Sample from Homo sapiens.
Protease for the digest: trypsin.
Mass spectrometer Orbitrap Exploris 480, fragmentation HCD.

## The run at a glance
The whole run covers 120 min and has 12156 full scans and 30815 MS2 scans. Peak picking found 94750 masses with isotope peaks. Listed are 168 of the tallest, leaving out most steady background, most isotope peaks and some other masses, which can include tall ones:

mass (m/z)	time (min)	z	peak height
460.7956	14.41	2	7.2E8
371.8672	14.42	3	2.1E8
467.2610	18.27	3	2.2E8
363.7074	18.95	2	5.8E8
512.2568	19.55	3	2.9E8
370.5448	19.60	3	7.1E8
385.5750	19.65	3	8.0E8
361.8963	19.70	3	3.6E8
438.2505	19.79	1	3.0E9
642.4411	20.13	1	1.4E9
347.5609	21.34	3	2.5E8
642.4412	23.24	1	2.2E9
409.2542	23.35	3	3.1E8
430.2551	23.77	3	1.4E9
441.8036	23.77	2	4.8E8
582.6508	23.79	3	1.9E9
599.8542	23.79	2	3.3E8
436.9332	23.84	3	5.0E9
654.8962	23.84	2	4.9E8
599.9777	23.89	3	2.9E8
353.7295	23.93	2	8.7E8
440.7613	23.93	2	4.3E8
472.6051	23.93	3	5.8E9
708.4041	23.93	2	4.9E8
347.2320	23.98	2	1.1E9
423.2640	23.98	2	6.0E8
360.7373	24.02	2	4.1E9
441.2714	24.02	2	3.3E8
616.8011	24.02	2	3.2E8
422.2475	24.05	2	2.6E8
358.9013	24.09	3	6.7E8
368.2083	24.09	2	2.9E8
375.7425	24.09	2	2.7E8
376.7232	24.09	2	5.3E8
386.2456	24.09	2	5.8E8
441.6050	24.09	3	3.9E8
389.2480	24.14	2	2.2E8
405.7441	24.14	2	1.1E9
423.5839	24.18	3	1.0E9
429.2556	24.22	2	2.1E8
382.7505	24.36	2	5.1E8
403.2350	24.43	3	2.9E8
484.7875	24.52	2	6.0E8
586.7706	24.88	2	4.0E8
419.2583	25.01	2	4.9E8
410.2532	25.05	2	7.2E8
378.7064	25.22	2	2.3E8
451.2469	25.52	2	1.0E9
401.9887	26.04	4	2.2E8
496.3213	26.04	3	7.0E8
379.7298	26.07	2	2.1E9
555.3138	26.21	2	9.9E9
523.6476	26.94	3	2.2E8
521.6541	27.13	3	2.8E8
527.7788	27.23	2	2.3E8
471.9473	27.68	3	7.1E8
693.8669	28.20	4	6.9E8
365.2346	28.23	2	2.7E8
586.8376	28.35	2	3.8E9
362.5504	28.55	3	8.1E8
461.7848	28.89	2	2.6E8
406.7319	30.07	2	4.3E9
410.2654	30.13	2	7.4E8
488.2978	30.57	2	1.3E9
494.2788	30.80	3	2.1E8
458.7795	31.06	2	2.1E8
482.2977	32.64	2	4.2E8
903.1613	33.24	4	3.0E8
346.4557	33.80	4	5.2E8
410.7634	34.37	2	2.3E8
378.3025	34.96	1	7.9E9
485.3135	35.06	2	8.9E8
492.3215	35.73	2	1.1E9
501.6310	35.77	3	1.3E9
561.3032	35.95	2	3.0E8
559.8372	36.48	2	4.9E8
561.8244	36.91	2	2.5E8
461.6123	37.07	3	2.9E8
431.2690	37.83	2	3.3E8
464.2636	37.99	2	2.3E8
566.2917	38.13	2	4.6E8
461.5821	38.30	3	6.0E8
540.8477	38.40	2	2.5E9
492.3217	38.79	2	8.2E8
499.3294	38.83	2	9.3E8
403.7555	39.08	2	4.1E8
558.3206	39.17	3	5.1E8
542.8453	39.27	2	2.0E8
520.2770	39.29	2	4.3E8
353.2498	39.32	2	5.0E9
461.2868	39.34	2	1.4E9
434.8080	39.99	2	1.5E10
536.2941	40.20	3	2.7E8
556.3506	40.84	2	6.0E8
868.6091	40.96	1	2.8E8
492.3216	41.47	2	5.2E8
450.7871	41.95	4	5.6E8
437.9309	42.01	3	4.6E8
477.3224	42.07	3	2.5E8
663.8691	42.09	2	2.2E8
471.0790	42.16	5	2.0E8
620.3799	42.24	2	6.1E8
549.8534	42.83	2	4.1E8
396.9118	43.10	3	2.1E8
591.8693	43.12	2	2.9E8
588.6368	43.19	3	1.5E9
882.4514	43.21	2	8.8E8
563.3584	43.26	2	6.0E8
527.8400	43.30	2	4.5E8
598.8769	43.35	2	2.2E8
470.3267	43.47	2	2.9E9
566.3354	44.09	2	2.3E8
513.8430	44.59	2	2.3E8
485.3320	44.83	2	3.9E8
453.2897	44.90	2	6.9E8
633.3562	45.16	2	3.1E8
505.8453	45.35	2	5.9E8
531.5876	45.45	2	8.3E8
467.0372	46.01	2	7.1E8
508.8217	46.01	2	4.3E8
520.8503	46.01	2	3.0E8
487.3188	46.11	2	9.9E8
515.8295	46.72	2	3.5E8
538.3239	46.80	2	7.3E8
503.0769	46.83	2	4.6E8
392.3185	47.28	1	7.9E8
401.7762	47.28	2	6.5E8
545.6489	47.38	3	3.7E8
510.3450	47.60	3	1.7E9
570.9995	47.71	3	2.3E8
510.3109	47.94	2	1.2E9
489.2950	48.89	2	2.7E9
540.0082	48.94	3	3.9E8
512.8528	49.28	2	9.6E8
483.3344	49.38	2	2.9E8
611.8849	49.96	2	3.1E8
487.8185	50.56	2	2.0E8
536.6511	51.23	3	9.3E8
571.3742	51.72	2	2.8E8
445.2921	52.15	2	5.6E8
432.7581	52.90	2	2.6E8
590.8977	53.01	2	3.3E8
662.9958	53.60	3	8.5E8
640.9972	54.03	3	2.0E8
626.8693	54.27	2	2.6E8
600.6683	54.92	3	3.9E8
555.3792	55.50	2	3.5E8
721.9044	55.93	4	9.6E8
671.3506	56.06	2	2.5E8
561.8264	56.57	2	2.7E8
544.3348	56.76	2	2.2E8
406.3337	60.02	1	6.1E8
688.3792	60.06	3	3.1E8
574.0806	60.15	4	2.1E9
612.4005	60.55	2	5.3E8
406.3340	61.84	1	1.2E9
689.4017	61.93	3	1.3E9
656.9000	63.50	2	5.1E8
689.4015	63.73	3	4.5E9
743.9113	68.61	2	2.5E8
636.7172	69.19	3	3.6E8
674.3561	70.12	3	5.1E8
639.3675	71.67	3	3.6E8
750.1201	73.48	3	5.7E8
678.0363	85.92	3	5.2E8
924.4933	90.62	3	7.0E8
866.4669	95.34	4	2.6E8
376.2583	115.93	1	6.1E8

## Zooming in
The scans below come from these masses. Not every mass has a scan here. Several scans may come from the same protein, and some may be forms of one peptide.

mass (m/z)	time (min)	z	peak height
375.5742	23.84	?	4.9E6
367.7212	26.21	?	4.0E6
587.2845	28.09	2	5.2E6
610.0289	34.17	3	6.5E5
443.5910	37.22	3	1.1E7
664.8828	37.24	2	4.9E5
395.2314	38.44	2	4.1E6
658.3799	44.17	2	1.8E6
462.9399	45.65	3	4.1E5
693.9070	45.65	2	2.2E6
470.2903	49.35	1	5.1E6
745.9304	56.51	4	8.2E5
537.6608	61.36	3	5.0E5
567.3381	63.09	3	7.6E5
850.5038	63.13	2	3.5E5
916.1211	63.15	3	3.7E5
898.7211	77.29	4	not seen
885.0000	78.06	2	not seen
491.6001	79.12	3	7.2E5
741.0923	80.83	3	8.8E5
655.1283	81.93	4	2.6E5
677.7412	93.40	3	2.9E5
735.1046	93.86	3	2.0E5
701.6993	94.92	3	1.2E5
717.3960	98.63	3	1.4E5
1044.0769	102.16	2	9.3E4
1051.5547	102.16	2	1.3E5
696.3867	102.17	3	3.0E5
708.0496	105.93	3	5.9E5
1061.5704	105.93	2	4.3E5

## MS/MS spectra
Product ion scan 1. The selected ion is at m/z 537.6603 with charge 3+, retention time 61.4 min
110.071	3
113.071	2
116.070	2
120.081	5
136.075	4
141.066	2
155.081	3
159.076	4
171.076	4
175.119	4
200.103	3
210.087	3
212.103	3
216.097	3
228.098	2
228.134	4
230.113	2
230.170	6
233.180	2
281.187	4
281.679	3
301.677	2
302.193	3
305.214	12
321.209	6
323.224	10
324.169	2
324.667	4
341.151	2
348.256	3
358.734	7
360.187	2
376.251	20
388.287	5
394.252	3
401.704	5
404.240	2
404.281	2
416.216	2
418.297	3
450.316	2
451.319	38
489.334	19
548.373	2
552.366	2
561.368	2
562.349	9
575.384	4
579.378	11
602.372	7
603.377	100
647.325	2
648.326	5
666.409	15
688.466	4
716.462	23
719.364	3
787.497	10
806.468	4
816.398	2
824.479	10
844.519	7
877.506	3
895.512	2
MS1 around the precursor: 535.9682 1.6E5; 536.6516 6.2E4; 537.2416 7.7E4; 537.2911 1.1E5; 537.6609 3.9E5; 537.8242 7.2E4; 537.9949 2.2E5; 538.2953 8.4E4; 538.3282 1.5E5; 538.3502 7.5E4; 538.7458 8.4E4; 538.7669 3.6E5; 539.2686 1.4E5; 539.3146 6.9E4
Putative IDs: {"(tmtpro)-AINIAGTSQK(tmtpro)": "near certain"}
Protein: Hemicentin-1 (HMCN1, Q96RW7)
Ion assignments:
mz,ion
603.377,b3
451.319,y1
716.462,b4
376.251,b1
489.334,b2
666.409,y3
305.214,cleaved tag
579.378,y2
824.479,y5
787.497,b5
562.349,y2-NH3
844.519,b6
806.468,y5-H2O
159.076,internal GT
688.466,a4
575.384,a3
228.134,internal IN
877.506,y6-H2O
348.256,a1
281.679,y2-NH3 2+
212.103,internal AGT-H2O
216.097,internal SQ
141.066,internal GT-H2O
895.512,y6
561.368,y2-H2O
230.113,internal AGT

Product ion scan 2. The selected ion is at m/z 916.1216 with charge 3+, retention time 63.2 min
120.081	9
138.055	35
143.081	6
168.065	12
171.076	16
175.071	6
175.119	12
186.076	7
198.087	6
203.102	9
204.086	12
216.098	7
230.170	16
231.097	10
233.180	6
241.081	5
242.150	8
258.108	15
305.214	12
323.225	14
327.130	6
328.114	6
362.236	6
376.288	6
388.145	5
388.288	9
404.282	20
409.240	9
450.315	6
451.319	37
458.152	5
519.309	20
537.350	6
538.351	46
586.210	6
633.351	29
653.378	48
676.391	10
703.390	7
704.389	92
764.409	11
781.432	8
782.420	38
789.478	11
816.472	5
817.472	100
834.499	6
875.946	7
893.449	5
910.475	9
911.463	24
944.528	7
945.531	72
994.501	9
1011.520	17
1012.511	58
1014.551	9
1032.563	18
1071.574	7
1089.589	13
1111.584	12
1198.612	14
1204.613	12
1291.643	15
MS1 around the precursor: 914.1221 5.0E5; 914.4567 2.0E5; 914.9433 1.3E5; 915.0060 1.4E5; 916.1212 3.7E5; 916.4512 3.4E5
Putative IDs: {"(tmtpro)-VDNALQSGN(deam)SQESVTEQ(deam)DSK(tmtpro)": "near certain"}
Protein: Immunoglobulin kappa light chain (P0DOX7) (or a close relative)
Ion assignments:
mz,ion
817.472,b5
704.389,b4
945.531,b6
1012.511,y6
653.378,y3
538.351,y2
782.420,y4
451.319,y1
633.351,b3
911.463,y5
404.282,b1
519.309,b2
1032.563,b7
258.108,internal QE
1291.643,b10
1198.612,y8
1089.589,b8
1204.613,b9
305.214,cleaved tag
1111.584,y7
764.409,y4-H2O
789.478,a5
676.391,a4
231.097,internal TE
1014.551,b7-H2O
203.102,internal TE-CO
994.501,y6-H2O
242.150,internal LQ
216.098,internal QS
1071.574,b8-H2O
376.288,a1
198.087,internal QS-H2O
388.145,internal QSGN(deam)
893.449,y5-H2O

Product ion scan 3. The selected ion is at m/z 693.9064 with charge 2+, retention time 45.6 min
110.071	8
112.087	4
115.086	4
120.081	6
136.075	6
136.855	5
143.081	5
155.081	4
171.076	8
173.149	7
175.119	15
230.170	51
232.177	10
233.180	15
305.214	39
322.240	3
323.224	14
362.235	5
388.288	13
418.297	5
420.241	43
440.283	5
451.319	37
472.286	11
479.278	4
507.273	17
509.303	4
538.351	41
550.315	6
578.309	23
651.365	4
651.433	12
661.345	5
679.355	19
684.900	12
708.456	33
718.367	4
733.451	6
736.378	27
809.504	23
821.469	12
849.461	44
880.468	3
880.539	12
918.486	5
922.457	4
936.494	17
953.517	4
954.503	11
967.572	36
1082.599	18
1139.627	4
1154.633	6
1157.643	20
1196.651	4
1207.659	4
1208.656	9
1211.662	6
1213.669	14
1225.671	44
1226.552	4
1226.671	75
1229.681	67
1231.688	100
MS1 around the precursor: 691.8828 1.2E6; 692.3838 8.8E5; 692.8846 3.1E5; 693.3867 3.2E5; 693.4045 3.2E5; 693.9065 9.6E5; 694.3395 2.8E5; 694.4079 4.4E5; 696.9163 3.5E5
Putative IDs: {"(tmtpro)-DSATGLSK(tmtpro)": "near certain"}
Protein: Splicing factor U2AF 65 kDa subunit (U2AF2, P26368)
Ion assignments:
mz,ion
849.461,b6
420.241,b1
538.351,y2
305.214,cleaved tag
451.319,y1
967.572,y7
708.456,y4
736.378,b5
578.309,b3
809.504,y5
679.355,b4
936.494,b7
507.273,b2
880.539,y6
684.900,prec-H2O 2+
651.433,y3
821.469,a6
550.315,a3
661.345,b4-H2O
918.486,b7-H2O
651.365,a4
718.367,b5-H2O
479.278,a2

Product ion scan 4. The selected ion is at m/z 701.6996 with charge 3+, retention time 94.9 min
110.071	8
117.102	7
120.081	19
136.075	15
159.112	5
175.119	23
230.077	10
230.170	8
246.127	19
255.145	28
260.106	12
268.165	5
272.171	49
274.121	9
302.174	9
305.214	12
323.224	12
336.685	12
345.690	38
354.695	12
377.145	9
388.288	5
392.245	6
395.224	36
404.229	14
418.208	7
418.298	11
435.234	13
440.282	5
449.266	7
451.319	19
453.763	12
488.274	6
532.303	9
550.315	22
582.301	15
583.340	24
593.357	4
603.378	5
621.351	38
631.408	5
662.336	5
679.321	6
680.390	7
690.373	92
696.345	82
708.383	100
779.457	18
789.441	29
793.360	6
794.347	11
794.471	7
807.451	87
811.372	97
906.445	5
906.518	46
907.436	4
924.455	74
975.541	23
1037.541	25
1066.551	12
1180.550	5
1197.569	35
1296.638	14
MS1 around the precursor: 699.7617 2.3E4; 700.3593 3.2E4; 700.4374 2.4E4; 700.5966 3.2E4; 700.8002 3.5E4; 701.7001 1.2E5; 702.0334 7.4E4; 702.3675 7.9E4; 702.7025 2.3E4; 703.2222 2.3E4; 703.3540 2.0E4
Putative IDs: {"(tmtpro)-SGTASVVC(cam)LLN(deam)NFYPR": "near certain"}
Protein: Immunoglobulin kappa light chain (P0DOX7) (or a close relative)
Ion assignments:
mz,ion
708.383,b5
811.372,y6
690.373,b5-H2O
807.451,b6
696.345,y5
924.455,y7
272.171,y2
906.518,b7
621.351,b4
1197.569,y9
789.441,b6-H2O
255.145,y2-NH3
1037.541,y8
175.119,y1
550.315,b3
120.081,immonium F
246.127,internal C(cam)L-CO
779.457,a6
136.075,immonium Y
582.301,y4
1296.638,y10
435.234,y3
1066.551,b8
305.214,cleaved tag
260.106,internal VC(cam)
794.347,y6-NH3
230.077,internal N(deam)N
274.121,internal C(cam)L
377.145,internal N(deam)NF
532.303,b3-H2O
449.266,b2
680.390,a5
418.208,y3-NH3
392.245,b1
679.321,y5-NH3
1180.550,y9-NH3
907.436,y7-NH3
593.357,a4

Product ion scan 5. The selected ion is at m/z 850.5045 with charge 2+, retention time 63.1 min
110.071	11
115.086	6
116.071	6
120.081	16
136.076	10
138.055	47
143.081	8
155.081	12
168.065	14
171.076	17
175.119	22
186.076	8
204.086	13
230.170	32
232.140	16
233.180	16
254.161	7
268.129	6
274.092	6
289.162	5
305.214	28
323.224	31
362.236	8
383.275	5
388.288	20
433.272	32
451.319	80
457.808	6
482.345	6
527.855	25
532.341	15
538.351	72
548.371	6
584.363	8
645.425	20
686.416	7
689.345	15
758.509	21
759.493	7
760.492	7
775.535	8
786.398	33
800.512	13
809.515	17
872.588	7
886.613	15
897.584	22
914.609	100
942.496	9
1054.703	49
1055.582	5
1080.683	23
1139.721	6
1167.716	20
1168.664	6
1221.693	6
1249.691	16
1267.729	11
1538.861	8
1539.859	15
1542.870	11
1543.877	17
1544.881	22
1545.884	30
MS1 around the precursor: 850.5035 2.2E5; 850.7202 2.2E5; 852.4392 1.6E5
Putative IDs: {"(tmtpro)-QVLIRPC(triox)SK(tmtpro)": "very likely"}
Protein: Small ribosomal subunit protein uS8 (RPS15A, P62244)
Ion assignments:
mz,ion
914.609,b5
451.319,y1
538.351,y2
786.398,y4
433.272,b1
305.214,cleaved tag
897.584,b5-NH3
758.509,b4
645.425,b3
1249.691,b8
532.341,b2
886.613,a5
689.345,y3
1267.729,y8
942.496,y5
1168.664,y7
482.345,internal VLIR
1221.693,a8
457.808,b5 2+
383.275,internal LIR
1055.582,y6

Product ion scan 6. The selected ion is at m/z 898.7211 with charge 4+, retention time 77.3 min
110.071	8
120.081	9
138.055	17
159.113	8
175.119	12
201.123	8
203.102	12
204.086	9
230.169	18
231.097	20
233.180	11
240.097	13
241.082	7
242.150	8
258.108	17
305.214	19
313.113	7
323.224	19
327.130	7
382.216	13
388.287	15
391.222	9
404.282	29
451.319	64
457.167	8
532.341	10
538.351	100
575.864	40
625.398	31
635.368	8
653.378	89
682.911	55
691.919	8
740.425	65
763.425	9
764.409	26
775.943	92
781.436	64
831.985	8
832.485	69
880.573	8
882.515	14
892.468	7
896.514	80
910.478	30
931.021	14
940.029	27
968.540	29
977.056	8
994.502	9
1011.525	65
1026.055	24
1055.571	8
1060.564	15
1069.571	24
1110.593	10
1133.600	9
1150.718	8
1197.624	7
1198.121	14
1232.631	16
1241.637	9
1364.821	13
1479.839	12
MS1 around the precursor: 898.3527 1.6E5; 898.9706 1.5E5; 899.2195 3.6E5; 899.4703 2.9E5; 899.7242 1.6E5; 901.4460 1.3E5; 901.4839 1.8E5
Relative to scan 2, this peptide measures about 845.51 Da heavier. The peaks in common include that scan's b1, y1, y2 and y3. Moved by the same mass: scan 2's b2 to 1364.821 (b6 here).
Putative IDs: {"(tmtpro)-VQWK(tmtpro)VDN(deam)ALQSGN(deam)SQESVTEQDSK(tmtpro)": "near certain"}
Protein: Immunoglobulin kappa light chain (P0DOX7) (or a close relative)
Ion assignments:
mz,ion
538.351,y2
775.943,b8 2+
653.378,y3
896.514,b10 2+
832.485,b9 2+
1011.525,y6
740.425,b7 2+
781.436,y4
451.319,y1
682.911,b6 2+
575.864,b4 2+
625.398,b5 2+
910.478,y5
968.540,b12 2+
404.282,b1
940.029,b11 2+
764.409,y4-NH3
1069.571,b14 2+
1026.055,b13 2+
231.097,internal TE
305.214,cleaved tag
258.108,internal QE
1232.631,b17-H2O 2+
1060.564,b14-H2O 2+
1198.121,b16 2+
931.021,b11-H2O 2+
382.216,y4-H2O 2+
1364.821,b6
240.097,internal QE-H2O
203.102,internal TE-CO
1479.839,b7
1110.593,y7
532.341,b2
1133.600,b15 2+
391.222,y4 2+
1241.637,b17 2+
763.425,y4-H2O
994.502,y6-NH3
1150.718,b4
242.150,internal LQ
201.123,internal VT
635.368,y3-H2O
892.468,y5-H2O
1197.624,y8

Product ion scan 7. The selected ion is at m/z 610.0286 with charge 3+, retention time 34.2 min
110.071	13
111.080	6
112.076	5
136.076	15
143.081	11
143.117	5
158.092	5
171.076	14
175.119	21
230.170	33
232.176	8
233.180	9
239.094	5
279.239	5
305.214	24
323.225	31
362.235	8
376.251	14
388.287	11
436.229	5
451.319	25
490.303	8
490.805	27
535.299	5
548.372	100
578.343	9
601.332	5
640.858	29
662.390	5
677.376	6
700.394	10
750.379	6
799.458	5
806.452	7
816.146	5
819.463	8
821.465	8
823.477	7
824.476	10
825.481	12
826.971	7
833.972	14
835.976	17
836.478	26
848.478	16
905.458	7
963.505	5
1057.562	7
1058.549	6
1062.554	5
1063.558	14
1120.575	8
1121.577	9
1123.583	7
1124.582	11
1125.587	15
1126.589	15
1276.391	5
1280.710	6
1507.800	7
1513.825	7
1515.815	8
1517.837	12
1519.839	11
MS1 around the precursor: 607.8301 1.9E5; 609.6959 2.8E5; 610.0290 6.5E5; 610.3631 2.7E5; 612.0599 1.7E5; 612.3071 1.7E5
Putative IDs: {"(tmtpro)-AGK(tmtpro)N(deam)QGDPK(tmtpro)": "near certain"}
Protein: Nucleolin (NCL, P19338)
Ion assignments:
mz,ion
548.372,y2
640.858,b7 2+
490.805,b4 2+
451.319,y1
305.214,cleaved tag
848.478,y5
376.251,b1
1280.710,b7
963.505,y6

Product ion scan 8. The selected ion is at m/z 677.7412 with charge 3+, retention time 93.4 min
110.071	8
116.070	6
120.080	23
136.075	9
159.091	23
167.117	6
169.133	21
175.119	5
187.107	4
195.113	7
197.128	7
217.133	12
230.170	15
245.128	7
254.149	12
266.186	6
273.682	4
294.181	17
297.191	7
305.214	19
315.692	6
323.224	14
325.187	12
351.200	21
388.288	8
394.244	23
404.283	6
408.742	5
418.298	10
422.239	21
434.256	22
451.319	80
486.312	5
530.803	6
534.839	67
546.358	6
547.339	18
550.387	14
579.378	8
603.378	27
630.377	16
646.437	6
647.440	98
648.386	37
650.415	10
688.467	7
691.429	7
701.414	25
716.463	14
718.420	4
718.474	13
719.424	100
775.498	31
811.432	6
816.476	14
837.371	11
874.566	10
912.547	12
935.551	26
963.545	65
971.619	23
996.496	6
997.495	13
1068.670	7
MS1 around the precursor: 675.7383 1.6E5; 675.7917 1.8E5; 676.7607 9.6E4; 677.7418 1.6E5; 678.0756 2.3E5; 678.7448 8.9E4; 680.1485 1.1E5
Putative IDs: {"(tmtpro)-ELTAPFPPVGAPVK(tmtpro)": "near certain"}
Protein: Collagen alpha-1(VIII) chain (COL8A1, P27658)
Ion assignments:
mz,ion
719.424,b4
647.440,y3
451.319,y1
534.839,y8 2+
963.545,b6
648.386,b3
775.498,y5
935.551,a6
701.414,b4-H2O
971.619,y7
120.080,immonium F
434.256,b1
169.133,internal PV-CO
422.239,internal PPVGA
351.200,internal PPVG
305.214,cleaved tag
547.339,b2
294.181,internal PPV
630.377,b3-H2O
550.387,y2
816.476,b5
718.474,y4
325.187,internal PVGA
217.133,internal PF-CO
254.149,internal PVG
874.566,y6
197.128,internal PV
691.429,a4
245.128,internal PF
195.113,internal PP
1068.670,y8
167.117,internal PP-CO
486.312,y7 2+

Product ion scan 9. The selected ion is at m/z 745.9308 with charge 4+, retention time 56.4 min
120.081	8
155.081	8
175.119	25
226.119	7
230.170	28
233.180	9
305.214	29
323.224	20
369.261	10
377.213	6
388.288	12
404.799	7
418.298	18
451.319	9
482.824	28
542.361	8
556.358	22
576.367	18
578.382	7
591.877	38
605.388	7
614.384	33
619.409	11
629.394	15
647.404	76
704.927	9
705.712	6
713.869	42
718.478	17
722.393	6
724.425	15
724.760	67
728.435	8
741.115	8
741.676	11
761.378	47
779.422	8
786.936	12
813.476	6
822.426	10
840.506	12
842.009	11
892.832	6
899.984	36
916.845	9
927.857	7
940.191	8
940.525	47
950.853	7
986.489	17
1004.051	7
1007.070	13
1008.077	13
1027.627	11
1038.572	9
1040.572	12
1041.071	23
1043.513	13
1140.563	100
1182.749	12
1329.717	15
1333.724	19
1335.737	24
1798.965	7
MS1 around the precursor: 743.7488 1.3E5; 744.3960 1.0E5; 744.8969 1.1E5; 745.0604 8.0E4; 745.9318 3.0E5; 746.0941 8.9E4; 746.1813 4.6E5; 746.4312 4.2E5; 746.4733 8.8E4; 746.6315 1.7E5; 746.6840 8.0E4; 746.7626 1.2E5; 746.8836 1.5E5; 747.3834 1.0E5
Putative IDs: {"(tmtpro)-K(tmtpro)VQFAPEK(tmtpro)PGPQPSAETTR": "near certain"}
Protein: Beta-arrestin-2 (ARRB2, P32121)
Ion assignments:
mz,ion
1140.563,y11
761.378,y7
591.877,b5 2+
899.984,y14 2+
614.384,b8 3+
305.214,cleaved tag
482.824,b3 2+
175.119,y1
556.358,b4 2+
986.489,y9
1043.513,y10
1182.749,b5
786.936,y12 2+
741.676,prec-NH3 4+
369.261,b1 2+
704.927,b7 2+
120.081,immonium F
1798.965,y14
377.213,y3
813.476,internal PEK(tmtpro)PG

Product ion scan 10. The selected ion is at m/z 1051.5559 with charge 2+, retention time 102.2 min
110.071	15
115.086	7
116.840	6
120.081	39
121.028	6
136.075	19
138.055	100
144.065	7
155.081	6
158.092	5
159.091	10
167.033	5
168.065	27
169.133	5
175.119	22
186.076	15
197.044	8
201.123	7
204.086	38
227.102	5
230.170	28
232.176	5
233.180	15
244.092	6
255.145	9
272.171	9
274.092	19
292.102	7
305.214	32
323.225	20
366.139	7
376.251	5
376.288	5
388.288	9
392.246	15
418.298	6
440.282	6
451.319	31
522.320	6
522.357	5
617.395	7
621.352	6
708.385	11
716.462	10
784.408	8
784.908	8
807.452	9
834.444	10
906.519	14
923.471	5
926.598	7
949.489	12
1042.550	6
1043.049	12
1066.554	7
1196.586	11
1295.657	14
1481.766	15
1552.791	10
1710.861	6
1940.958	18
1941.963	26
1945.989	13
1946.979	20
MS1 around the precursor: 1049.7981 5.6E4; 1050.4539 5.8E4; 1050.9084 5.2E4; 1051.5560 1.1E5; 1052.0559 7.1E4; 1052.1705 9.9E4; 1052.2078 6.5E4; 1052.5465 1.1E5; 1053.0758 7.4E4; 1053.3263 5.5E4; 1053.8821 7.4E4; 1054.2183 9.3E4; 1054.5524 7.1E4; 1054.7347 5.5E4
Compared with scan 4, this peptide measures about 0.98 Da lighter. The peaks in common include scan 4's b1, b4, b5, b6, b7, b8, y1 and y2. Moved by the same mass: scan 4's y7 to 923.471, y9 to 1196.586, y10 to 1295.657.
Putative IDs: {"(tmtpro)-SGTASVVC(cam)LLNNFYPR": "near certain"}
Protein: Immunoglobulin kappa light chain (P0DOX7) (or a close relative)
Ion assignments:
mz,ion
120.081,immonium F
305.214,cleaved tag
175.119,y1
136.075,immonium Y
392.246,b1
1481.766,y12
1295.657,y10
906.519,b7
1043.049,prec-NH3 2+
708.385,b5
1196.586,y9
1552.791,y13
272.171,y2
255.145,y2-NH3
807.452,b6
1066.554,b8
1042.550,prec-H2O 2+
1710.861,y15
522.320,a3
621.352,b4
923.471,y7
158.092,y1-NH3

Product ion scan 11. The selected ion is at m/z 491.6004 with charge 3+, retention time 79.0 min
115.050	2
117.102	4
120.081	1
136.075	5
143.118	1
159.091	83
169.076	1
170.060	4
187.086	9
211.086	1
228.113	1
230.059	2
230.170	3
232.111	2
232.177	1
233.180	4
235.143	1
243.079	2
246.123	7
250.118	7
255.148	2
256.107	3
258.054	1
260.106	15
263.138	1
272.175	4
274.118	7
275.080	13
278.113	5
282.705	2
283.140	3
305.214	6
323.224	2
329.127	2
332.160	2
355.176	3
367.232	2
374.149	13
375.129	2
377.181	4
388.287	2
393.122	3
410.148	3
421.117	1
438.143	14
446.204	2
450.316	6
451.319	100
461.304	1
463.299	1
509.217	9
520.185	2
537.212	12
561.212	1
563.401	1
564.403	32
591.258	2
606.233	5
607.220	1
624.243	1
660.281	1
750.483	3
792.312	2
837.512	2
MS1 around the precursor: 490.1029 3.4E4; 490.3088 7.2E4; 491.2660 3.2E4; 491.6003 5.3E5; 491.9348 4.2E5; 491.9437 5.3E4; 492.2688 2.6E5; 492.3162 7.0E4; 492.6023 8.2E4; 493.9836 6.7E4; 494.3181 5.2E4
Putative IDs: no peptide assigned

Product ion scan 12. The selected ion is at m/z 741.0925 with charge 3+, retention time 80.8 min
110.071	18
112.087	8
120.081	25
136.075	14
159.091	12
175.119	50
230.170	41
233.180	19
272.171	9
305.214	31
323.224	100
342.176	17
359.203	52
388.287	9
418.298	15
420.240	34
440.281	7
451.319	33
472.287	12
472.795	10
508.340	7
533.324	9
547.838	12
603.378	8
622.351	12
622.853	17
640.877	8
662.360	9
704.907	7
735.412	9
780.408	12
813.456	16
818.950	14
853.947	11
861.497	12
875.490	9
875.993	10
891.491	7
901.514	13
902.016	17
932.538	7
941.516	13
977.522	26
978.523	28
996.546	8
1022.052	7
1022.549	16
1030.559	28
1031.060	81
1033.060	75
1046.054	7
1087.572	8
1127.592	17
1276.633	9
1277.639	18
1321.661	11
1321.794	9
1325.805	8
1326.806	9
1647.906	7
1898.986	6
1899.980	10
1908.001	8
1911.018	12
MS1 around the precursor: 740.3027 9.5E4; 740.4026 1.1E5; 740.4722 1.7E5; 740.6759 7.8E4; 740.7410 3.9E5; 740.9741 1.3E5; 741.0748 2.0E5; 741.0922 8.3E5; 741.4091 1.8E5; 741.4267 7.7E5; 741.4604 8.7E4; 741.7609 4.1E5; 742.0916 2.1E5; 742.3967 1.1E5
Putative IDs: {"(tmtpro)-DLEK(tmtpro)WQNNLLPSR": "near certain"}
Protein: Small ribosomal subunit protein uS8 (RPS15A, P62244)
Ion assignments:
mz,ion
359.203,y3
175.119,y1
420.240,b1
305.214,cleaved tag
1127.592,y9
342.176,y3-NH3
902.016,y12 2+ isotope
813.456,y7
818.950,b8 2+
901.514,y12 2+
941.516,y8
472.287,y4
547.838,b4 2+
159.091,immonium W
875.993,b9 2+ isotope
735.412,prec-NH3 3+
533.324,b2
875.490,b9 2+
662.360,b3
640.877,b5 2+
112.087,immonium R-NH3
704.907,b6 2+

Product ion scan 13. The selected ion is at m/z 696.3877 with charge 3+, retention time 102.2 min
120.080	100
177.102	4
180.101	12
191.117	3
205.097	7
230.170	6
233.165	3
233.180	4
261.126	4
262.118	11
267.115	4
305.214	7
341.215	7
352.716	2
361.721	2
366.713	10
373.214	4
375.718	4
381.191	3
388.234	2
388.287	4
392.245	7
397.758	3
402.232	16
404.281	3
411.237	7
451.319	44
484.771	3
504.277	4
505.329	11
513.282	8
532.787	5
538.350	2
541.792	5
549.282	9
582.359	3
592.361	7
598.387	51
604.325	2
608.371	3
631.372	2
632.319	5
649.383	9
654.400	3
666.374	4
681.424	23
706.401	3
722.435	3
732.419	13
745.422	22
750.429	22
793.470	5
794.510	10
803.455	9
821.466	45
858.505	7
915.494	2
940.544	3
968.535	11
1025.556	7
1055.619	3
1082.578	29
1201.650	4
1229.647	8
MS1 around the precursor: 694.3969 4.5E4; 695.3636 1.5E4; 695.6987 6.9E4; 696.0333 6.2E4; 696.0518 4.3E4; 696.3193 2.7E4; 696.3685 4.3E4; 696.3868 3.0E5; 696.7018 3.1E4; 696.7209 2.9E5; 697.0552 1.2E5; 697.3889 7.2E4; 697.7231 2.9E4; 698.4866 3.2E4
Putative IDs: {"(tmtpro)-SLSGTAFGGFLM(ox)FK(tmtpro)": "near certain"}
Protein: Multimerin-2 (MMRN2, Q9H8L6)
Ion assignments:
mz,ion
120.080,immonium F
598.387,y2
821.466,b6
451.319,y1
1082.578,b9
681.424,y3-CH4SO
745.422,y3
750.429,b5
732.419,b5-H2O
968.535,b7
262.118,internal FGG
505.329,b2
794.510,y4-CH4SO
649.383,b4
803.455,b6-H2O
1229.647,b10
305.214,cleaved tag
592.361,b3
1025.556,b8
858.505,y4
341.215,y3-CH4SO 2+
205.097,internal FG
392.245,b1
793.470,a6
1201.650,a10
177.102,internal FG-CO
373.214,y3 2+
261.126,internal LM(ox)
1055.619,y7-CH4SO
722.435,a5
940.544,a7
631.372,b4-H2O

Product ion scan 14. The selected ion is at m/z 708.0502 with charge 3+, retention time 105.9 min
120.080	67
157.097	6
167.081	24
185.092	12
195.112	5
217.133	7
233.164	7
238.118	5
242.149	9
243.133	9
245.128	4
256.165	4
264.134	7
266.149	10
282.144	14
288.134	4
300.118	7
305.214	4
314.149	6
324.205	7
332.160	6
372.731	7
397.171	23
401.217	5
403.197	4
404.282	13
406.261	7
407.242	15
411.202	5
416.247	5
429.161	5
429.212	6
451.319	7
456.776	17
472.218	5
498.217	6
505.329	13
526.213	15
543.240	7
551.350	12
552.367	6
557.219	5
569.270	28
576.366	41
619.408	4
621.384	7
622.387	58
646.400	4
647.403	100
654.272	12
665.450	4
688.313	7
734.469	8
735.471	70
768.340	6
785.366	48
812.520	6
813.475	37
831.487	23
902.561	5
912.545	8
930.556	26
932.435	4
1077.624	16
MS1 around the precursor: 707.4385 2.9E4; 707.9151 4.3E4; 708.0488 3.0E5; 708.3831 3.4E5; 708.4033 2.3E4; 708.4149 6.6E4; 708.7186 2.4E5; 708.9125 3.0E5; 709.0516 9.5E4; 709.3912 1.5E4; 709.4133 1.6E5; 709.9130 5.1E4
Putative IDs: {"(tmtpro)-TVAAPSVFIFPPSDEQL": "near certain"}
Protein: Immunoglobulin kappa light chain (P0DOX7) (or a close relative)
Ion assignments:
mz,ion
647.403,b4
120.080,immonium F
785.366,y7
576.366,b3
813.475,b6-H2O
930.556,b7
167.081,internal PS-H2O
831.487,b6
397.171,internal PPSD
1077.624,b8
526.213,internal PPSDE
282.144,internal PPS
505.329,b2
185.092,internal PS
654.272,internal PPSDEQ
242.149,y2-H2O
243.133,y2-NH3
912.545,b7-H2O
300.118,internal PSD
406.261,b1
688.313,y6
217.133,internal FP-CO
264.134,internal PPS-H2O
429.212,internal FPPS
768.340,y7-NH3
157.097,internal PS-CO
429.161,internal PSDE
557.219,internal PSDEQ
195.112,internal PP
902.561,a7
245.128,internal FP
619.408,a4
932.435,y8
305.214,cleaved tag

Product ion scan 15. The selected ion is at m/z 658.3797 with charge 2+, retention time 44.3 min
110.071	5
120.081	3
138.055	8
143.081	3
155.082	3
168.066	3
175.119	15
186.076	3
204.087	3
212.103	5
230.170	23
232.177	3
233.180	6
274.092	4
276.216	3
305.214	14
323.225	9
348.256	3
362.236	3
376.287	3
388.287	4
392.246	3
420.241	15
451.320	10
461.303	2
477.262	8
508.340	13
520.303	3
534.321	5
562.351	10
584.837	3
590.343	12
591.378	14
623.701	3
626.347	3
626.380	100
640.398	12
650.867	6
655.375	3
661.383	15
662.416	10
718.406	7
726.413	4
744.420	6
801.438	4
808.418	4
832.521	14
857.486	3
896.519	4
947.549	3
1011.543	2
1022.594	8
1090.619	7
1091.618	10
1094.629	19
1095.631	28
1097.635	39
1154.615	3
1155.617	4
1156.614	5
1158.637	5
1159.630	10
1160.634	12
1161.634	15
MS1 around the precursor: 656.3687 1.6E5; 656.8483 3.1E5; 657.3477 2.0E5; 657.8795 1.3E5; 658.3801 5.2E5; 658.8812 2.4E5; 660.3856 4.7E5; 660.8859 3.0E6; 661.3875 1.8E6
Putative IDs: {"(tmtpro)-DGLAM(ox)GK(tmtpro)": "near certain"}
Protein: Collagen alpha-1(VIII) chain (COL8A1, P27658)
Ion assignments:
mz,ion
626.380,prec-CH4SO 2+
420.241,b1
661.383,b4
305.214,cleaved tag
591.378,y3-CH4SO
832.521,y6-CH4SO
508.340,y2
590.343,b3
662.416,y4-CH4SO
562.351,a3
451.320,y1
477.262,b2
744.420,b5-CH4SO
896.519,y6
726.413,y4
801.438,b6-CH4SO
808.418,b5
655.375,y3
392.246,a1

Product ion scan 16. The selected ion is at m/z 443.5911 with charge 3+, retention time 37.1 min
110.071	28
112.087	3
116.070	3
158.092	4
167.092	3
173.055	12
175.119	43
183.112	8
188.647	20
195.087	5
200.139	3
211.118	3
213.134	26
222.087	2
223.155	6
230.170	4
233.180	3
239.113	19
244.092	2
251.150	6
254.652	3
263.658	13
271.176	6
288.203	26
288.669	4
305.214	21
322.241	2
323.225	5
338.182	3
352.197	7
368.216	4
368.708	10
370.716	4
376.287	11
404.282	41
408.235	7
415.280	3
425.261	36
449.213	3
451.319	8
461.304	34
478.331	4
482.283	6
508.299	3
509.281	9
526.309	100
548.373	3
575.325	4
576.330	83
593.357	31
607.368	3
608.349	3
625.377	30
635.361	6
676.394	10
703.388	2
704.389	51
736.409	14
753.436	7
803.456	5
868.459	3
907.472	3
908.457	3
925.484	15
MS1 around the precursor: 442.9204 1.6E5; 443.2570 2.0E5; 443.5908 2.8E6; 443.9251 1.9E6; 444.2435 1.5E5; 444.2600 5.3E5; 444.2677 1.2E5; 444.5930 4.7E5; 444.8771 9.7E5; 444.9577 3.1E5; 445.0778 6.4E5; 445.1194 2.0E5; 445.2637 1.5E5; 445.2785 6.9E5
Putative IDs: {"(tmtpro)-VGDQVTHIR": "near certain"}
Protein: Tyrosine-protein phosphatase non-receptor type 6 (PTPN6, P29350)
Ion assignments:
mz,ion
526.309,y4
576.330,b3
704.389,b4
175.119,y1
404.282,b1
425.261,y3
461.304,b2
625.377,y5
110.071,immonium H
288.203,y2
213.134,y3 2+
305.214,cleaved tag
239.113,internal TH
925.484,y8
736.409,y6-NH3
263.658,y4 2+
173.055,internal GD
376.287,a1
676.394,a4
368.708,y6-NH3 2+
509.281,y4-NH3
753.436,y6
408.235,y3-NH3
352.197,internal THI
251.150,internal HI
271.176,y2-NH3
223.155,internal HI-CO
803.456,b5
158.092,y1-NH3
368.216,y6-H2O 2+
338.182,internal VTH
508.299,y4-H2O
908.457,y8-NH3
608.349,y5-NH3
607.368,y5-H2O
211.118,internal TH-CO
254.652,y4-H2O 2+
112.087,immonium R-NH3
907.472,y8-H2O
868.459,y7
244.092,internal DQ

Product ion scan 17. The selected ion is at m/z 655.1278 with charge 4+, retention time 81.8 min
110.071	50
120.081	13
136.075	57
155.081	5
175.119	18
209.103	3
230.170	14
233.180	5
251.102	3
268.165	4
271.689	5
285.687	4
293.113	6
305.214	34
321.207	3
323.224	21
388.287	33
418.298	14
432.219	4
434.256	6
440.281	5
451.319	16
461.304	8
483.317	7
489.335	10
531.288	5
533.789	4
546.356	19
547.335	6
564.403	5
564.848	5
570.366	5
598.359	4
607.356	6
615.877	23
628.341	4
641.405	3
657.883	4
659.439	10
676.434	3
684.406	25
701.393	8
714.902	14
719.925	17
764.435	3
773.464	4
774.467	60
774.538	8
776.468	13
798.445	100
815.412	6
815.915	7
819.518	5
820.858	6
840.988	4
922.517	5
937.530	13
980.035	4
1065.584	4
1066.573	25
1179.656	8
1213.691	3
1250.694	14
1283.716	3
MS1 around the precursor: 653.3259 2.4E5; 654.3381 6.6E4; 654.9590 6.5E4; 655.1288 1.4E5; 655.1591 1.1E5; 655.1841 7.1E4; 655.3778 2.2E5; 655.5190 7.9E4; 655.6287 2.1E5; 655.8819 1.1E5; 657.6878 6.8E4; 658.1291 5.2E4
Putative IDs: {"(tmtpro)-LAGLDYELAHK(tmtpro)PGLVAGER": "near certain"}
Protein: Signal peptide, CUB and EGF-like domain-containing protein 3 (SCUBE3, Q8IX30)
Ion assignments:
mz,ion
798.445,y8
774.467,b5
136.075,immonium Y
110.071,immonium H
305.214,cleaved tag
1066.573,b7
684.406,y10 2+
615.877,y9 2+
546.356,b3
175.119,y1
719.925,y11 2+
1250.694,b9
418.298,b1
937.530,b6
776.468,y12 2+
659.439,b4
489.335,b2
1179.656,b8
701.393,y7
293.113,internal YE
607.356,b11 3+
570.366,internal HK(tmtpro)
531.288,y5
922.517,y14 2+
155.081,internal PG
432.219,y4
268.165,internal PGL
840.988,y13 2+
980.035,y15 2+
209.103,internal AH
1213.691,b18-NH3 2+
641.405,internal AHK(tmtpro)

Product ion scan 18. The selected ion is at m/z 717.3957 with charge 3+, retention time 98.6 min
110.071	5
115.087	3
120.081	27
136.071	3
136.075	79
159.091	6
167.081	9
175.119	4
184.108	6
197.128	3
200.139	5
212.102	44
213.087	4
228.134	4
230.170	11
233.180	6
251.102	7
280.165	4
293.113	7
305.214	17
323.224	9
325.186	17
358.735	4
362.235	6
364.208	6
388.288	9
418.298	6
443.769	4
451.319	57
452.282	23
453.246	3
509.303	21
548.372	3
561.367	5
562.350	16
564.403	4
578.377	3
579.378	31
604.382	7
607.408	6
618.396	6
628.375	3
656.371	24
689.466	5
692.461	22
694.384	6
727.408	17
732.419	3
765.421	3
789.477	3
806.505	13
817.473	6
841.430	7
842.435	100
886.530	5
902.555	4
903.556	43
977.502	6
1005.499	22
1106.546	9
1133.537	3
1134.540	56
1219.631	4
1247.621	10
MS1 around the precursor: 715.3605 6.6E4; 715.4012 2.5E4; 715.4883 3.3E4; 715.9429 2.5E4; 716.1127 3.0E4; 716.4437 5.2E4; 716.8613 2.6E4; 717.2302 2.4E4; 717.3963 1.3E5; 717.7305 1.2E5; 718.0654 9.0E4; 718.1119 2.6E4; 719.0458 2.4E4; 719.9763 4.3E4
Putative IDs: {"(tmtpro)-GFFADYEIPNLQK(tmtpro)": "near certain"}
Protein: ADP-ribosyl cyclase/cyclic ADP-ribose hydrolase 2 (BST1, Q10588)
Ion assignments:
mz,ion
842.435,b5
136.075,immonium Y
451.319,y1
1134.540,b7
212.102,internal PN
903.556,y5
579.378,y2
120.081,immonium F
656.371,b3
452.282,y5 2+
1005.499,b6
692.461,y3
509.303,b2
325.186,internal IPN
305.214,cleaved tag
727.408,b4
562.350,y2-NH3
806.505,y4
1247.621,b8
1106.546,a7
293.113,internal YE
184.108,internal PN-CO
362.235,b1
977.502,a6
886.530,y5-NH3
561.367,y2-H2O
200.139,internal NL-CO
443.769,y5-NH3 2+
228.134,internal NL
1219.631,a8
628.375,a3
453.246,internal PNLQ
789.477,y4-NH3

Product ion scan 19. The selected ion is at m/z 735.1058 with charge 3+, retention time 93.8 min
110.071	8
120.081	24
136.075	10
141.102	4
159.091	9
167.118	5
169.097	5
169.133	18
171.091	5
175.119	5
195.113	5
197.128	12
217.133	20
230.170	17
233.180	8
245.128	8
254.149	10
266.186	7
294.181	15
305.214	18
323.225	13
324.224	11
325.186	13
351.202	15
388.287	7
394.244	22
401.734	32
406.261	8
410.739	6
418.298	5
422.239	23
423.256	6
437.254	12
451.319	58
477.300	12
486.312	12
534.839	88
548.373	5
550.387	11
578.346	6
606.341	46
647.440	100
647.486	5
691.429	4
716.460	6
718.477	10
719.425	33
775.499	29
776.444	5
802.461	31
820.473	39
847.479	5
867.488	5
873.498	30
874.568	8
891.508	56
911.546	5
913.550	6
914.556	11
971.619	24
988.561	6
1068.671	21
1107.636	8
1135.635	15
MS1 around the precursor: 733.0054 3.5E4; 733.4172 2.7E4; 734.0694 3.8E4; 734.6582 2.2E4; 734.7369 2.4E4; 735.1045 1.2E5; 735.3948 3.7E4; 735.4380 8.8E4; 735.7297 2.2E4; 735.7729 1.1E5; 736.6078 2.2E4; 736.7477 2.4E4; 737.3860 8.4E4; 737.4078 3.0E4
Relative to scan 8, the neutral mass is about 172.09 Da heavier. The peaks in common include scan 8's y3, y4, y5, y6, y7, y7 2+, y8 and y8 2+. Shifted by that mass: scan 8's b1 to 606.341 (b3 here), b2 to 719.425 (b4 here), b3 to 820.473 (b5 here), b4 to 891.508 (b6 here), b5 to 988.561 (b7 here).
Putative IDs: {"(tmtpro)-TAELTAPFPPVGAPVK(tmtpro)": "near certain"}
Protein: Collagen alpha-1(VIII) chain (COL8A1, P27658)
Ion assignments:
mz,ion
647.440,y3
534.839,y8 2+
451.319,y1
891.508,b6
606.341,b3
820.473,b5
719.425,b4
802.461,b5-H2O
873.498,b6-H2O
775.499,y5
971.619,y7
120.081,immonium F
422.239,internal PPVGA
1068.671,y8
217.133,internal PF-CO
169.133,internal PV-CO
305.214,cleaved tag
351.202,internal PPVG
294.181,internal PPV
1135.635,b8
325.186,internal PVGA
477.300,b2
197.128,internal PV
486.312,y7 2+
324.224,y3 2+
550.387,y2
254.149,internal PVG
718.477,y4
1107.636,a8
245.128,internal PF
874.568,y6
406.261,b1
988.561,b7
578.346,a3
167.118,internal PP-CO
169.097,internal AP
195.113,internal PP
691.429,a4
141.102,internal AP-CO

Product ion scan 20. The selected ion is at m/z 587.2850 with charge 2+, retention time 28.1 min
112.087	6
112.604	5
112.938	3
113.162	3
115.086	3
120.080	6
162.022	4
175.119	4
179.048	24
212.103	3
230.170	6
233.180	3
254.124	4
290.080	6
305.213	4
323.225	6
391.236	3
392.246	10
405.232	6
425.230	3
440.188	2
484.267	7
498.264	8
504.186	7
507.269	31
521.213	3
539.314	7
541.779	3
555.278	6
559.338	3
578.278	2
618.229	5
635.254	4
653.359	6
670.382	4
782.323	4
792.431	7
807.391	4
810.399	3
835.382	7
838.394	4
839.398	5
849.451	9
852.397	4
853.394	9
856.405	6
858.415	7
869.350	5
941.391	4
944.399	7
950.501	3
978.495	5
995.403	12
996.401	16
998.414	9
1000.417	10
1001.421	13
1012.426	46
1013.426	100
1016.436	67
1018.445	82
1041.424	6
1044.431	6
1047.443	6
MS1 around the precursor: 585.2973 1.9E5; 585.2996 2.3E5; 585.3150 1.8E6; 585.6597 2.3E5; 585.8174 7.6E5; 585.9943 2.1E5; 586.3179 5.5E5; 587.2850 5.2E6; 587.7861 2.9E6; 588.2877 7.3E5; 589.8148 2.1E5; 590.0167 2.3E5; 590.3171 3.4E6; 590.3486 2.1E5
Putative IDs: {"(tmtpro)-SFNRGEC(cam)": "near certain"}
Protein: Immunoglobulin kappa light chain (P0DOX7) (or a close relative)
Ion assignments:
mz,ion
179.048,y1
392.246,b1
849.451,b5-NH3
498.264,b6 2+
504.186,y4-NH3
539.314,b2
792.431,b4-NH3
290.080,y2-H2O
120.080,immonium F
653.359,b3
112.087,immonium R-NH3
405.232,b4 2+
978.495,b6-NH3
618.229,y5-NH3
305.213,cleaved tag
782.323,y6
635.254,y5
521.213,y4
425.230,b5-NH3 2+
578.278,prec-H2O 2+

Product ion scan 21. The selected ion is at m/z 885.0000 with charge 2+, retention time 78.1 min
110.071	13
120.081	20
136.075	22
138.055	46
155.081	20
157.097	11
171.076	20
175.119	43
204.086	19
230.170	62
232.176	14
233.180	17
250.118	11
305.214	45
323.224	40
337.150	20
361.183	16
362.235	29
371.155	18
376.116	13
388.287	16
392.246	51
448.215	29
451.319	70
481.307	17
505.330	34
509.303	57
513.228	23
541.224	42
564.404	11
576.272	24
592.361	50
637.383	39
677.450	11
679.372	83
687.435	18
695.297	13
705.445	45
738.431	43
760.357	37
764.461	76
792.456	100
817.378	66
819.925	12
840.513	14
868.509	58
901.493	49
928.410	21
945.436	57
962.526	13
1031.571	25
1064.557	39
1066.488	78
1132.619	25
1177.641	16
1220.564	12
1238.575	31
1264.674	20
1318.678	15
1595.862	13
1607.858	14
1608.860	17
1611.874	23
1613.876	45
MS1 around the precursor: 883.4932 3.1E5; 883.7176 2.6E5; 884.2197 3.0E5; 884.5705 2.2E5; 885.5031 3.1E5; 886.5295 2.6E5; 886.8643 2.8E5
Putative IDs: {"(tmtpro)-SISLYYTGEK(tmtpro)": "near certain"}
Protein: Nucleolin (NCL, P19338)
Ion assignments:
mz,ion
451.319,y1
868.509,b5
392.246,b1
592.361,b3
901.493,y5
705.445,b4
305.214,cleaved tag
738.431,y4
637.383,y3
1064.557,y6
505.330,b2
1031.571,b6
1132.619,b7
136.075,immonium Y
1264.674,y8
687.435,b4-H2O
1177.641,y7
1318.678,b9
840.513,a5
677.450,a4

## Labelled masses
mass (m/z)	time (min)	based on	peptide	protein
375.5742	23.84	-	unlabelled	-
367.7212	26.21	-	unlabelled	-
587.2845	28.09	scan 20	(tmtpro)-SFNRGEC(cam)	Immunoglobulin kappa light chain (P0DOX7) (or a close relative)
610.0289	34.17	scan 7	(tmtpro)-AGK(tmtpro)N(deam)QGDPK(tmtpro)	NCL
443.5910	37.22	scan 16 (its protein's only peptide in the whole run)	(tmtpro)-VGDQVTHIR	PTPN6 (rests on one peptide)
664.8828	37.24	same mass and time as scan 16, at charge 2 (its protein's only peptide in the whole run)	(tmtpro)-VGDQVTHIR	PTPN6 (rests on one peptide)
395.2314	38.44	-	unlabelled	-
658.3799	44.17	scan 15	(tmtpro)-DGLAM(ox)GK(tmtpro)	COL8A1
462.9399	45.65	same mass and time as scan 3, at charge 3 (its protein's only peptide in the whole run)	(tmtpro)-DSATGLSK(tmtpro)	U2AF2 (rests on one peptide)
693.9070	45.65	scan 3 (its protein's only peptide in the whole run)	(tmtpro)-DSATGLSK(tmtpro)	U2AF2 (rests on one peptide)
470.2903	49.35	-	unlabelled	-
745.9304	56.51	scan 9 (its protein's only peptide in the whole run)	(tmtpro)-K(tmtpro)VQFAPEK(tmtpro)PGPQPSAETTR	ARRB2 (rests on one peptide)
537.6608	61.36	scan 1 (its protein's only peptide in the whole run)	(tmtpro)-AINIAGTSQK(tmtpro)	HMCN1 (rests on one peptide)
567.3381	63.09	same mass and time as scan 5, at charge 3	(tmtpro)-QVLIRPC(triox)SK(tmtpro)	RPS15A
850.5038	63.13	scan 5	(tmtpro)-QVLIRPC(triox)SK(tmtpro)	RPS15A
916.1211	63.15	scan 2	(tmtpro)-VDNALQSGN(deam)SQESVTEQ(deam)DSK(tmtpro)	Immunoglobulin kappa light chain (P0DOX7) (or a close relative)
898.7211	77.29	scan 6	(tmtpro)-VQWK(tmtpro)VDN(deam)ALQSGN(deam)SQESVTEQDSK(tmtpro)	Immunoglobulin kappa light chain (P0DOX7) (or a close relative)
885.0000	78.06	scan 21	(tmtpro)-SISLYYTGEK(tmtpro)	NCL
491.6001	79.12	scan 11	unlabelled	-
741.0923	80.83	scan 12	(tmtpro)-DLEK(tmtpro)WQNNLLPSR	RPS15A
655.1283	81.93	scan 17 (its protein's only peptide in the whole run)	(tmtpro)-LAGLDYELAHK(tmtpro)PGLVAGER	SCUBE3 (rests on one peptide)
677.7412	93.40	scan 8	(tmtpro)-ELTAPFPPVGAPVK(tmtpro)	COL8A1
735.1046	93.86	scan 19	(tmtpro)-TAELTAPFPPVGAPVK(tmtpro)	COL8A1
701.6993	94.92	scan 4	(tmtpro)-SGTASVVC(cam)LLN(deam)NFYPR	Immunoglobulin kappa light chain (P0DOX7) (or a close relative)
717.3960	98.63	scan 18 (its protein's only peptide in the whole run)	(tmtpro)-GFFADYEIPNLQK(tmtpro)	BST1 (rests on one peptide)
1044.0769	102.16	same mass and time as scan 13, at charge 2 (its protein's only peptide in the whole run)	(tmtpro)-SLSGTAFGGFLM(ox)FK(tmtpro)	MMRN2 (rests on one peptide)
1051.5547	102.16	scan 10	(tmtpro)-SGTASVVC(cam)LLNNFYPR	Immunoglobulin kappa light chain (P0DOX7) (or a close relative)
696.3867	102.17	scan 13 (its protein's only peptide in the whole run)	(tmtpro)-SLSGTAFGGFLM(ox)FK(tmtpro)	MMRN2 (rests on one peptide)
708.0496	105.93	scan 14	(tmtpro)-TVAAPSVFIFPPSDEQL	Immunoglobulin kappa light chain (P0DOX7) (or a close relative)
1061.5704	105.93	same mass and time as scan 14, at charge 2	(tmtpro)-TVAAPSVFIFPPSDEQL	Immunoglobulin kappa light chain (P0DOX7) (or a close relative)

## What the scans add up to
- Scans 2, 4, 6, 10, 14 and 20: 5 peptides of Immunoglobulin kappa light chain (P0DOX7). These scans cover residues 109-125, 127-142, 146-169 and 208-214 of its 214 residues. Each could also come from a close relative.
- Scans 5 and 12: 2 peptides of Small ribosomal subunit protein uS8 (RPS15A, P62244). These scans cover residues 24-32 and 85-97 of its 130 residues.
- Scans 7 and 21: 2 peptides of Nucleolin (NCL, P19338). These scans cover residues 7-15 and 458-467 of its 710 residues.
- Scans 8, 15 and 19: 3 peptides of Collagen alpha-1(VIII) chain (COL8A1, P27658). These scans cover residues 66-72 and 619-634 of its 744 residues.